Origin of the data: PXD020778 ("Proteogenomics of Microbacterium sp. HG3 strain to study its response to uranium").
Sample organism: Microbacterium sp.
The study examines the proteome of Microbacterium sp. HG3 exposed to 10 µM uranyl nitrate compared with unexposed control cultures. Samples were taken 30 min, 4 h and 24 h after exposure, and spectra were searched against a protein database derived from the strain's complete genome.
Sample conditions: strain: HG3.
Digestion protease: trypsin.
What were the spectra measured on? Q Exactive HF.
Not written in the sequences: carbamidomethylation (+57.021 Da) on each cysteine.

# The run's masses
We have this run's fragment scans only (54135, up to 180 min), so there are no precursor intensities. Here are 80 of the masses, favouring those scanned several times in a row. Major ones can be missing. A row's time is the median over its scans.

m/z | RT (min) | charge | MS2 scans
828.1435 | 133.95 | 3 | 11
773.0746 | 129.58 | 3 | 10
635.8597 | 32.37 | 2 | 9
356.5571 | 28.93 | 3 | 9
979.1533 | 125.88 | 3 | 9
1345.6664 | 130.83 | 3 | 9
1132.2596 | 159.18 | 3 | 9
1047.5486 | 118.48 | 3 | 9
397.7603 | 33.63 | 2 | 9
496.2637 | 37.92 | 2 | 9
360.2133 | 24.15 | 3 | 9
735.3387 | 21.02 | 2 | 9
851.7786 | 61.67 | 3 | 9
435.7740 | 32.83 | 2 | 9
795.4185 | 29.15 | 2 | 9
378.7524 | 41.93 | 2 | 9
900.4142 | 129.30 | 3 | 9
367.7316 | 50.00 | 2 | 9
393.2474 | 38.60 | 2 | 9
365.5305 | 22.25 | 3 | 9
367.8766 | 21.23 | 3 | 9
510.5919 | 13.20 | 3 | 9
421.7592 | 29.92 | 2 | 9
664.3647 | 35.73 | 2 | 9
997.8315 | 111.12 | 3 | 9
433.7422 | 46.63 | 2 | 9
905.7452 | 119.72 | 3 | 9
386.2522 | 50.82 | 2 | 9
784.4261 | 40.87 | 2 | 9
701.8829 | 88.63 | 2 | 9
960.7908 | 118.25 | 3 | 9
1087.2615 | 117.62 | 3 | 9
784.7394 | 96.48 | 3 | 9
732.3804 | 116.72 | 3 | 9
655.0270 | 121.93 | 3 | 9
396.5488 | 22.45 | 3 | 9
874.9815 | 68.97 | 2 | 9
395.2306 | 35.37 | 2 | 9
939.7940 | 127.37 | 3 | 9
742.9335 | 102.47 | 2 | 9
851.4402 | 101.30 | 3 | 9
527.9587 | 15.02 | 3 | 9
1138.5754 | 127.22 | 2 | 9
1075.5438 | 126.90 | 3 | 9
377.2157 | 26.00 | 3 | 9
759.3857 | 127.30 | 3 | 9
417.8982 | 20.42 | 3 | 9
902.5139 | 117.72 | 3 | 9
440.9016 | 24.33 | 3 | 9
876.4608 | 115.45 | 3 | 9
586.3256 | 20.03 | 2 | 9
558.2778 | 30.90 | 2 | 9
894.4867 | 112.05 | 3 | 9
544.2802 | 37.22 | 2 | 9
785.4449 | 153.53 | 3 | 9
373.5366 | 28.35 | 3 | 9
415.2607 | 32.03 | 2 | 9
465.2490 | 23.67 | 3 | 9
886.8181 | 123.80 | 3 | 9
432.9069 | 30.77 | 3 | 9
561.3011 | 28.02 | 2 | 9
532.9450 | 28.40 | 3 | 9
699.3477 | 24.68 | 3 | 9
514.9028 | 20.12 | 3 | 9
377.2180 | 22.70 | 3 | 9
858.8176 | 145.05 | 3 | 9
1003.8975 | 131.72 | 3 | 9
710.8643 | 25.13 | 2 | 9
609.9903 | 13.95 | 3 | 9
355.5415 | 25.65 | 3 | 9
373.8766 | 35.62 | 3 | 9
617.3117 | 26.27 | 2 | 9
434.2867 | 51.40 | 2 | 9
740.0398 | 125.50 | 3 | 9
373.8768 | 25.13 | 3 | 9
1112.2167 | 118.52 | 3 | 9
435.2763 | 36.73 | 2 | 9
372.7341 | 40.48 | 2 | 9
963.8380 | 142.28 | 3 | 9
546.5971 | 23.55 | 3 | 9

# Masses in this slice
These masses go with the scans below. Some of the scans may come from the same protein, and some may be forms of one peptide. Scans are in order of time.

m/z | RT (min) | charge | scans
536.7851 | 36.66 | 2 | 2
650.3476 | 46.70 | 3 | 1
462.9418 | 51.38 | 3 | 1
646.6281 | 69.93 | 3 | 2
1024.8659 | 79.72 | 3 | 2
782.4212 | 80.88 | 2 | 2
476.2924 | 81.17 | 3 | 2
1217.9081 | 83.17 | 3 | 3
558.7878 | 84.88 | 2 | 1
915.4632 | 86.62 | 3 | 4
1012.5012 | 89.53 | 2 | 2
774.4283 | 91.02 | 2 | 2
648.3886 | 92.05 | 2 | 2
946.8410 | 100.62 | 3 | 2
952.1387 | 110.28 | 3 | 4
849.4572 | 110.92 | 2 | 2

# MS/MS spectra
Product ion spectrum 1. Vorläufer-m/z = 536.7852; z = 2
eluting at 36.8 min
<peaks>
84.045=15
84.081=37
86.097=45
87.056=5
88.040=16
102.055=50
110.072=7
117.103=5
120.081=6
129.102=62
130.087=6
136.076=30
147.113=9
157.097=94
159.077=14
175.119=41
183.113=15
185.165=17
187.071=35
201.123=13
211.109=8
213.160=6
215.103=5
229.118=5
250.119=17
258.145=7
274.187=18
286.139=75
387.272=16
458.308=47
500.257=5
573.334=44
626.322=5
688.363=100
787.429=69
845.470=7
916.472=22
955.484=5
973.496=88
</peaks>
ID: VGEVDDALVR
Probability: 99%
Peak identities: 688.363 -> y6, 157.097 -> b2, 973.496 -> y9, 286.139 -> b3, 787.429 -> y7, 129.102 -> a2, 102.055 -> imm. E, 458.308 -> y4, 86.097 -> imm. L/I, 573.334 -> y5, 175.119 -> y1, 187.071 -> int(GE), 916.472 -> y8, 274.187 -> y2, 185.165 -> int(LV-CO), 88.040 -> imm. D, 387.272 -> y3, 84.045 -> imm. E-H2O, 159.077 -> int(GE-CO), 201.123 -> int(EV-CO), 211.109 -> int(EV-H2O), 258.145 -> a3, 213.160 -> int(LV), 229.118 -> int(EV), 955.484 -> y9-H2O, 215.103 -> int(VD)

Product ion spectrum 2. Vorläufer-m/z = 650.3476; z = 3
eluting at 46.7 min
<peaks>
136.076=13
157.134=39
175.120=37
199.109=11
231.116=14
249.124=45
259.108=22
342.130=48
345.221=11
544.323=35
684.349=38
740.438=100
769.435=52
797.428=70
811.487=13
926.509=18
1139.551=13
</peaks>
ID: GGIRDGQLPEDAPVAQIGR
Probability: 90%
Peak identities: 740.438 -> y7, 797.428 -> b8, 769.435 -> a8, 342.130 -> int(PED), 684.349 -> b7, 175.120 -> y1, 544.323 -> y5, 926.509 -> y9, 811.487 -> y8, 345.221 -> y3

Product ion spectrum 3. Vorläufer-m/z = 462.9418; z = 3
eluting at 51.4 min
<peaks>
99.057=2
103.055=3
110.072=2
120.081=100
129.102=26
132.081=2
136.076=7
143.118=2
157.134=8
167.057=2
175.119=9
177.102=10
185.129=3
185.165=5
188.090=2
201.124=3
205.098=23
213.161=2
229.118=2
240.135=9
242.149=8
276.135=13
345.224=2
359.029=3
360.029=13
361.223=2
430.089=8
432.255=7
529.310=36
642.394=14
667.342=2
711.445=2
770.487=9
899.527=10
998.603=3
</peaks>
ID: FGAIVEKLPSGIR
Probability: 99%
Peak identities: 120.081 -> imm. F, 529.310 -> y5, 205.098 -> b2, 642.394 -> y6, 276.135 -> b3, 899.527 -> y8, 177.102 -> a2, 770.487 -> y7, 175.119 -> y1, 242.149 -> int(GAI), 157.134 -> int(AI-CO), 432.255 -> y4, 185.165 -> int(IV-CO), 998.603 -> y9, 185.129 -> int(AI), 201.124 -> int(VE-CO), 345.224 -> y3, 213.161 -> int(IV), 229.118 -> int(VE)

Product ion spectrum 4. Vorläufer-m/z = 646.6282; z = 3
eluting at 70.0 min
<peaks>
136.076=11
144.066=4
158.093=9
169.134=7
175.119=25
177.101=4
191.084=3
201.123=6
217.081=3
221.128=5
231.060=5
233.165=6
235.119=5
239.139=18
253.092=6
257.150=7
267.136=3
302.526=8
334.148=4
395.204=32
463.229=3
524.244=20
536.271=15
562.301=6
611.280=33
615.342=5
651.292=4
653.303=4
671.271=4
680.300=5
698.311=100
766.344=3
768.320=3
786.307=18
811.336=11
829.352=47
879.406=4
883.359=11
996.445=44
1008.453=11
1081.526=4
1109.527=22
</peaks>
ID: LPHDVGFDDLMSSEGYR
Probability: 99%
Peak identities: 698.311 -> y6, 829.352 -> y7, 996.445 -> b9, 611.280 -> y5, 395.204 -> y3, 175.119 -> y1, 1109.527 -> b10, 524.244 -> y4, 811.336 -> y7-H2O, 136.076 -> imm. Y, 158.093 -> y1-NH3, 562.301 -> b5, 253.092 -> int(HD), 680.300 -> y6-H2O, 235.119 -> int(PH), 231.060 -> int(DD), 653.303 -> int(PHDVGF), 1081.526 -> a10, 463.229 -> b4, 217.081 -> int(SE)

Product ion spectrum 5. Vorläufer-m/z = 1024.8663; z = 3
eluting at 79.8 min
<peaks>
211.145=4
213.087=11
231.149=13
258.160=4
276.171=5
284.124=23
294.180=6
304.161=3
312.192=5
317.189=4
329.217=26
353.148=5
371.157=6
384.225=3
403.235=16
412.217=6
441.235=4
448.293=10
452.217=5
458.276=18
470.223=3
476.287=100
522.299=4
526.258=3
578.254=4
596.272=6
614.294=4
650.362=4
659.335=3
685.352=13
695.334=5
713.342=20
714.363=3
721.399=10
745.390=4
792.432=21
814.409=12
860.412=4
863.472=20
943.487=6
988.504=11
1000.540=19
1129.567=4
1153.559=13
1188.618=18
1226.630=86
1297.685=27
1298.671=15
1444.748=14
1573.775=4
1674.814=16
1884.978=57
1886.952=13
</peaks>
ID: TVKFPDASVSGVPITEFAPEHAAAQAYLR
Probability: 99%
Peak identities: 476.287 -> b4, 1226.630 -> y11, 1884.978 -> y17, 1297.685 -> y12, 329.217 -> b3, 284.124 -> int(PDA), 792.432 -> y7, 863.472 -> y8, 1000.540 -> y9, 1188.618 -> b12, 458.276 -> b4-H2O, 1674.814 -> y15, 1444.748 -> y13, 213.087 -> int(PD), 721.399 -> y6, 448.293 -> a4, 371.157 -> int(PDAS), 276.171 -> int(KF), 312.192 -> b3-NH3, 211.145 -> int(PI), 441.235 -> int(PITE), 650.362 -> y5, 522.299 -> y4, 1573.775 -> y14, 1129.567 -> y10, 470.223 -> int(PDASV), 714.363 -> y13-NH3^2, 659.335 -> int(PITEFA)

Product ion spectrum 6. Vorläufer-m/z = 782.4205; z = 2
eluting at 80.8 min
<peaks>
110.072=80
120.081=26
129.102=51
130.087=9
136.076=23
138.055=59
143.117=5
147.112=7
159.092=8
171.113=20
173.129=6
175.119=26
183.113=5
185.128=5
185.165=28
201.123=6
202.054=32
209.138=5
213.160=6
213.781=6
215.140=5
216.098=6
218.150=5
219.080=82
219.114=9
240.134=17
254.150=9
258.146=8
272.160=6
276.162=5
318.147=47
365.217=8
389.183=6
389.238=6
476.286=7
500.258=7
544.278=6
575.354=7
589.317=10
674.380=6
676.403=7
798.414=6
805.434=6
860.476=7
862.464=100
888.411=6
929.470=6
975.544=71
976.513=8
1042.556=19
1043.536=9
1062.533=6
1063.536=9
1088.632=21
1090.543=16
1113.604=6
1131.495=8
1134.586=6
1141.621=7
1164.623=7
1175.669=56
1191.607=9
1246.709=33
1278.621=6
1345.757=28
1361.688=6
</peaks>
ID: AM[+15.9949]VASLLGETVSTLR
Probability: 90%
Peak identities: 862.464 -> y8, 219.080 -> b2, 975.544 -> y9, 1175.669 -> y11, 318.147 -> b3, 1246.709 -> y12, 1345.757 -> y13, 175.119 -> y1, 1088.632 -> y10, 171.113 -> int(VA), 240.134 -> int(VAS-H2O), 254.150 -> b3-CH4SO, 258.146 -> int(VAS), 476.286 -> y4, 676.403 -> y6, 575.354 -> y5, 272.160 -> int(ASL), 173.129 -> int(SL-CO), 201.123 -> int(SL), 805.434 -> y7, 389.183 -> b4, 183.113 -> int(SL-H2O), 143.117 -> int(VA-CO), 215.140 -> int(TL)
Further peaks fit a co-eluting peptide: VLDTLRETNVLDDATVAELEK (3+), giving 147.112 -> y1, 213.160 -> b2, 389.238 -> y3, 589.317 -> y5, 860.476 -> y8, 1042.556 -> b9, 1141.621 -> b10

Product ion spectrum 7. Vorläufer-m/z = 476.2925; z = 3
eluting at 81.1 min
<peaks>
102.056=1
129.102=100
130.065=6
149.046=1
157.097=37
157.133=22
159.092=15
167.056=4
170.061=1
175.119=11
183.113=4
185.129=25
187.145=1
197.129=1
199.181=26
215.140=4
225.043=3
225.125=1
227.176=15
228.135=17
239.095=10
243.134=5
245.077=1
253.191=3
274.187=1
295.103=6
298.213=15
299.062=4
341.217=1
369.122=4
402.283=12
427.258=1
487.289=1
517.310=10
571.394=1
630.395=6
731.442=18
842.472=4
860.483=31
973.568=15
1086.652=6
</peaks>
ID: GVALLIETIDKVR
Probability: 99%
Peak identities: 129.102 -> a2, 157.097 -> b2, 860.483 -> y7, 199.181 -> int(LL-CO), 185.129 -> int(AL), 157.133 -> int(AL-CO), 731.442 -> y6, 228.135 -> b3, 973.568 -> y8, 227.176 -> int(LL), 298.213 -> int(ALL), 402.283 -> y3, 175.119 -> y1, 517.310 -> y4, 1086.652 -> y9, 630.395 -> y5, 243.134 -> int(IE), 215.140 -> int(TI), 842.472 -> y7-H2O, 197.129 -> int(TI-H2O), 341.217 -> b4, 487.289 -> y8^2, 187.145 -> int(TI-CO), 225.125 -> int(IE-H2O), 274.187 -> y2, 102.056 -> imm. E

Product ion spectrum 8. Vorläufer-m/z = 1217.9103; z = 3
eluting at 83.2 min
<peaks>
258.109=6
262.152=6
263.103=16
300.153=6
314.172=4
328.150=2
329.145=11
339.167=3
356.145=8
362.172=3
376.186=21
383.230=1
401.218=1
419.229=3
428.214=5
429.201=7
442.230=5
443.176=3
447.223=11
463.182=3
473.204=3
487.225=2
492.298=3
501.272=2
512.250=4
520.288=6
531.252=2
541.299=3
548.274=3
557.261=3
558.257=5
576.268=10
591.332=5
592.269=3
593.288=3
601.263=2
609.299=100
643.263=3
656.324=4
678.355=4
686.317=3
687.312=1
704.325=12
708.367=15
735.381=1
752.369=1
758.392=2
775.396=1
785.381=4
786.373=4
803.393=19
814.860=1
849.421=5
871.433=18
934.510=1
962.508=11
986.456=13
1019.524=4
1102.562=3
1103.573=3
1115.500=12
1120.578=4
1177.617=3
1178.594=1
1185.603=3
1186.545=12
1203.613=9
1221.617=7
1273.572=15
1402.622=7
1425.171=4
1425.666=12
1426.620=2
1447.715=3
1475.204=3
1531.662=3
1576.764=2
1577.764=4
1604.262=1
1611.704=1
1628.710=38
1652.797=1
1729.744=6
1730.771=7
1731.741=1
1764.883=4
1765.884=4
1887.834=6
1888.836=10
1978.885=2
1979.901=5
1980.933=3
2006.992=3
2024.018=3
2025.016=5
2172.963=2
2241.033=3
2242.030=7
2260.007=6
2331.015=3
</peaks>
ID: FDLAEQVPLTAHASGGGIGTTPEESAEDYVPSYSR
Probability: 99%
Peak identities: 609.299 -> y5, 1628.710 -> y14, 376.186 -> b3, 803.393 -> b7, 871.433 -> y7, 263.103 -> b2, 1273.572 -> y11, 708.367 -> y6, 986.456 -> y8, 704.325 -> b6, 1115.500 -> y9, 1425.666 -> y28^2+i, 1186.545 -> y10, 329.145 -> int(AEQ), 447.223 -> b4, 1888.836 -> y17+i, 576.268 -> b5, 356.145 -> int(PEE), 1402.622 -> y12, 1730.771 -> b34-NH3^2, 2242.030 -> y22-H2O+i, 429.201 -> int(DLAE), 262.152 -> y2, 1887.834 -> y17, 258.109 -> int(EQ), 1729.744 -> y15, 520.288 -> int(PLTAH), 2025.016 -> b21+i, 558.257 -> y9^2, 442.230 -> int(LAEQ), 428.214 -> int(AEQV), 1765.884 -> b18+i, 786.373 -> b7-NH3, 314.172 -> int(LAE), 1425.171 -> y28^2, 512.250 -> y4, 785.381 -> b7-H2O, 1577.764 -> b16-NH3, 1764.883 -> b18, 548.274 -> a5, 2006.992 -> b21-NH3, 2024.018 -> b21, 1531.662 -> y13, 1185.603 -> b11, 686.317 -> b6-H2O, 592.269 -> y5-NH3, 2241.033 -> y22-H2O, 643.263 -> int(PEESAE), 419.229 -> a4, 443.176 -> int(PEES), 1576.764 -> b16-H2O, 328.150 -> int(TPE), 1611.704 -> y14-NH3, 383.230 -> int(PLTA), 775.396 -> a7, 814.860 -> y14^2, 687.312 -> b6-NH3

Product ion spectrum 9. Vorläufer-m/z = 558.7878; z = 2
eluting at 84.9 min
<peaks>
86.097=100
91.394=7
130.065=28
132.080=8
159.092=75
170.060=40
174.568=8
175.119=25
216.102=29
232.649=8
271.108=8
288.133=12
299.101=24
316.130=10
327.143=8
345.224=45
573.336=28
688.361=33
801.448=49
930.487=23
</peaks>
ID: WELDLDGIR
Probability: 99%
Peak identities: 86.097 -> imm. L/I, 159.092 -> imm. W, 801.448 -> y7, 345.224 -> y3, 688.361 -> y6, 573.336 -> y5, 175.119 -> y1, 930.487 -> y8, 288.133 -> a2, 316.130 -> b2

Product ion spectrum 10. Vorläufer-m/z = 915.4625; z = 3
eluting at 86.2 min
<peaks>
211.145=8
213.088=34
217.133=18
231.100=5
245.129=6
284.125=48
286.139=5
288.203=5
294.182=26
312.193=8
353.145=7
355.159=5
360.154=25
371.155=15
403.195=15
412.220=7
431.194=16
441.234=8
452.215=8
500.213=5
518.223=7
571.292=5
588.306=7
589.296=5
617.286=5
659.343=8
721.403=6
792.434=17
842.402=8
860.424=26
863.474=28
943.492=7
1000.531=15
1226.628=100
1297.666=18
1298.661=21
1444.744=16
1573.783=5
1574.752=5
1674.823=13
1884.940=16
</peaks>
Compared with scan 5, this peptide measures about 328.21 Da lighter. Recurring here: that scan's y8, y9, y11, y12, y13, y14, y15 and y17. Moved by the same mass: that scan's b12 to 860.424 (b9 here).
ID: FPDASVSGVPITEFAPEHAAAQAYLR
Probability: 99%
Peak identities: 1226.628 -> y11, 284.125 -> int(PDA), 213.088 -> int(PD), 863.474 -> y8, 860.424 -> b9, 294.182 -> int(PIT-H2O), 360.154 -> b3, 1298.661 -> y12+i, 217.133 -> a2, 1297.666 -> y12, 792.434 -> y7, 1444.744 -> y13, 431.194 -> b4, 1884.940 -> y17, 1000.531 -> y9, 403.195 -> a4, 371.155 -> int(PDAS), 1674.823 -> y15, 842.402 -> b9-H2O, 312.193 -> int(PIT), 441.234 -> int(PITE), 211.145 -> int(PI), 659.343 -> int(PITEFA), 588.306 -> int(PITEF), 518.223 -> b5, 721.403 -> y6, 245.129 -> b2, 617.286 -> b6, 500.213 -> b5-H2O, 589.296 -> a6, 1573.783 -> y14, 231.100 -> int(TE), 288.203 -> y2

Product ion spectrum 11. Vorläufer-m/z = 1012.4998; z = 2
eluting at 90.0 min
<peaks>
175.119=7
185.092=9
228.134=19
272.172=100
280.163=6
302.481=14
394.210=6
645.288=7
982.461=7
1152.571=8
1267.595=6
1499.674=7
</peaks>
ID: LNPSITMDGLLATM[+15.9949]YDPR
Probability: 90%
Peak identities: 272.172 -> y2, 228.134 -> b2, 185.092 -> int(PS), 1152.571 -> y10, 645.288 -> int(PSITMD), 175.119 -> y1, 1499.674 -> y13, 982.461 -> y8, 1267.595 -> y11, 394.210 -> b4-H2O

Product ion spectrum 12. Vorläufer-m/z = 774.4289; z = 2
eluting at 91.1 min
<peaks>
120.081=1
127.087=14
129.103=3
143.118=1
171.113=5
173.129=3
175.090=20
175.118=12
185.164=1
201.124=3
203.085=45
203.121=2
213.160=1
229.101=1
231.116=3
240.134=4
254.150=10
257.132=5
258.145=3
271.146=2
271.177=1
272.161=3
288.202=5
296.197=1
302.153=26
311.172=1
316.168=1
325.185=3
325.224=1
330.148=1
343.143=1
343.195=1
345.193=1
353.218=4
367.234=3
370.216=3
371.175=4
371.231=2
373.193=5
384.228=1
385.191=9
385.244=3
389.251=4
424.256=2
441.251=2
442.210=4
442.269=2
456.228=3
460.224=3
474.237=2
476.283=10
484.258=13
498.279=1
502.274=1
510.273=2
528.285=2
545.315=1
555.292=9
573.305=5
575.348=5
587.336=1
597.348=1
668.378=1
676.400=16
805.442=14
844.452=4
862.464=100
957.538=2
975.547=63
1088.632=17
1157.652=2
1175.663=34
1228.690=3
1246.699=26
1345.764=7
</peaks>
Relative to scan 6, this peptide measures about 15.98 Da lighter. Recurring here: scan 6's y6, y7, y8, y9, y10, y11, y12 and y13. Shifted by that mass: scan 6's b4 to 373.193.
ID: AMVASLLGETVSTLR
Probability: 99%
Peak identities: 862.464 -> y8, 975.547 -> y9, 203.085 -> b2, 1175.663 -> y11, 1246.699 -> y12, 302.153 -> b3, 175.090 -> a2, 1088.632 -> y10, 676.400 -> y6, 805.442 -> y7, 175.118 -> y1, 476.283 -> y4, 254.150 -> int(ASL-H2O), 555.292 -> b6-H2O, 1345.764 -> y13, 288.202 -> y2, 575.348 -> y5, 373.193 -> b4, 573.305 -> b6, 171.113 -> int(VA), 240.134 -> int(VAS-H2O), 442.210 -> b5-H2O, 389.251 -> y3, 844.452 -> y8-H2O, 258.145 -> int(VAS), 201.124 -> int(SL), 460.224 -> b5, 272.161 -> int(ASL), 385.244 -> int(ASLL), 173.129 -> int(SL-CO), 1228.690 -> y12-H2O, 231.116 -> int(MV), 203.121 -> int(MV-CO), 957.538 -> y9-H2O, 371.231 -> int(VASL), 1157.652 -> y11-H2O, 345.193 -> a4, 271.177 -> y2-NH3, 143.118 -> int(VA-CO), 545.315 -> a6, 668.378 -> b7-H2O

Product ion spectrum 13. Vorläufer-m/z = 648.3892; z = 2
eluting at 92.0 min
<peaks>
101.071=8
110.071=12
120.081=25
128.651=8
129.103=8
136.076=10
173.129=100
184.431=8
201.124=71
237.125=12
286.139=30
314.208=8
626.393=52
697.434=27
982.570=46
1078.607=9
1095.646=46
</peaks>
ID: TVLGDIAPALLGR
Probability: 90%
Peak identities: 173.129 -> a2, 201.124 -> b2, 626.393 -> y6, 982.570 -> y10, 1095.646 -> y11, 286.139 -> int(LGD), 697.434 -> y7, 314.208 -> b3

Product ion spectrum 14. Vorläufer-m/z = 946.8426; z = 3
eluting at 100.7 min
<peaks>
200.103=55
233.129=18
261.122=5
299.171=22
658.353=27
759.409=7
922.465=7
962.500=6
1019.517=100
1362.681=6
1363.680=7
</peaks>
ID: AQVVAYLIHSPALLDDLPYTPEGVTR
Probability: 60%
Peak identities: 1019.517 -> y9, 200.103 -> b2, 658.353 -> y6, 299.171 -> b3, 233.129 -> int(PY-CO), 759.409 -> y7, 922.465 -> y8, 261.122 -> int(PY)

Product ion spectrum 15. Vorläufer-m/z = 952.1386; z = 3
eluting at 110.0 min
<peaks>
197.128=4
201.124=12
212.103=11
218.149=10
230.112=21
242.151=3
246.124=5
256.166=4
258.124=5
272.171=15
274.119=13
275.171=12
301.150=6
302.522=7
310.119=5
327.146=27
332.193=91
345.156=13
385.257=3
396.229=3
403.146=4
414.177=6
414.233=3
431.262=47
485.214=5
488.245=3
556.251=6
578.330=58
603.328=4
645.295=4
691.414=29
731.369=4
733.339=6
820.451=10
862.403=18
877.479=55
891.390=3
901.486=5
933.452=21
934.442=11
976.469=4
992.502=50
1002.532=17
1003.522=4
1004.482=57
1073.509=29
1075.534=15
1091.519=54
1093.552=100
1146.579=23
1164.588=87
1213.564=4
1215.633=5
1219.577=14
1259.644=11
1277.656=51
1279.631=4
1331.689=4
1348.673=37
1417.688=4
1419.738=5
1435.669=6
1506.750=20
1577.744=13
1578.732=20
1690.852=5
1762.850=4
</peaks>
ID: SIFDRNEAASWASAALATDGEIFVGGAK
Probability: 99%
Peak identities: 1093.552 -> y11, 332.193 -> y4, 1164.588 -> y12, 578.330 -> y6, 1004.482 -> b9, 877.479 -> y9, 1091.519 -> b10, 1277.656 -> y13, 992.502 -> y10, 431.262 -> y5, 1073.509 -> b10-H2O, 691.414 -> y7, 327.146 -> int(ASW-H2O), 1146.579 -> y12-H2O, 933.452 -> b8, 230.112 -> int(AAS), 862.403 -> b7, 1075.534 -> y11-H2O, 345.156 -> int(ASW), 1577.744 -> b15, 274.119 -> int(SW), 201.124 -> b2, 275.171 -> y3, 212.103 -> int(AAS-H2O), 1259.644 -> y13-H2O, 820.451 -> y8, 218.149 -> y2, 301.150 -> int(ASAA), 1435.669 -> b13, 258.124 -> int(WA), 1419.738 -> y15, 246.124 -> int(SW-CO), 256.166 -> int(AAL), 1331.689 -> y14-NH3, 403.146 -> int(TDGE), 488.245 -> y10-NH3^2, 414.233 -> y5-NH3

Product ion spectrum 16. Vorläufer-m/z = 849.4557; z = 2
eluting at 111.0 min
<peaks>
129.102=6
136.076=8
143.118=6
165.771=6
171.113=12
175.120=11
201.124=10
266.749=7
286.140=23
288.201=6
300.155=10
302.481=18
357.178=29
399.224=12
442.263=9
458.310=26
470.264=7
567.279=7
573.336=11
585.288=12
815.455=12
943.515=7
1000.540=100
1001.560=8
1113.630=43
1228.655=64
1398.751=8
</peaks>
ID: ADLGLDIGQEIDAVIR
Probability: 99%
Peak identities: 1000.540 -> y9, 1228.655 -> y11, 1113.630 -> y10, 357.178 -> b4, 458.310 -> y4, 286.140 -> int(DLG), 171.113 -> int(LG), 585.288 -> b6, 815.455 -> y7, 399.224 -> int(DLGL), 175.120 -> y1, 573.336 -> y5, 300.155 -> b3, 1398.751 -> y13, 943.515 -> y8, 470.264 -> b5, 567.279 -> b6-H2O, 143.118 -> int(LG-CO), 288.201 -> y2

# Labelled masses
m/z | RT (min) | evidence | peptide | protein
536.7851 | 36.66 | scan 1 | VGEVDDALVR | -
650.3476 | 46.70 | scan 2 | GGIRDGQLPEDAPVAQIGR | -
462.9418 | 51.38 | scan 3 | FGAIVEKLPSGIR | murA
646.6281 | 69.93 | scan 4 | LPHDVGFDDLMSSEGYR | -
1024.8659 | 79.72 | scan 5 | TVKFPDASVSGVPITEFAPEHAAAQAYLR | Chromosome partitioning ATPase (A0A4Y4B9E9)
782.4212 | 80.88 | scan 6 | AM[+15.9949]VASLLGETVSTLR | murA
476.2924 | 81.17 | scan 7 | GVALLIETIDKVR | Chromosome partitioning ATPase (A0A4Y4B9E9)
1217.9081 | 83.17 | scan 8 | FDLAEQVPLTAHASGGGIGTTPEESAEDYVPSYSR | -
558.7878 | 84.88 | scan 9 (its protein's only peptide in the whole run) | WELDLDGIR | Aminotransferase class I/II-fold pyridoxal phosphate-dependent enzyme (A0ACD4BAS5) (rests on one peptide)
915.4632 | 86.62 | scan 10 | FPDASVSGVPITEFAPEHAAAQAYLR | Chromosome partitioning ATPase (A0A4Y4B9E9)
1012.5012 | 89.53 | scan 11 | LNPSITMDGLLATM[+15.9949]YDPR | Chromosome partitioning ATPase (A0A4Y4B9E9)
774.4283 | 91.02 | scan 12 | AMVASLLGETVSTLR | murA
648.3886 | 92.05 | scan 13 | TVLGDIAPALLGR | -
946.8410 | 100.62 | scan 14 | AQVVAYLIHSPALLDDLPYTPEGVTR (uncertain) | -
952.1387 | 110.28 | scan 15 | SIFDRNEAASWASAALATDGEIFVGGAK | murA
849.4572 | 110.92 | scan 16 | ADLGLDIGQEIDAVIR | -

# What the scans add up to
- Scans 3, 6, 12 and 15: 3 peptides of UDP-N-acetylglucosamine 1-carboxyvinyltransferase (murA, A0ACD4B1I0, Microbacterium maritypicum). These scans cover residues 45-59, 154-166 and 251-278 of its 455 residues.
- Scans 5, 7, 10 and 11: 4 peptides of Chromosome partitioning ATPase (MLI01_30810, A0A4Y4B9E9, Microbacterium maritypicum). These scans cover residues 197-209, 212-229 and 256-284 of its 296 residues.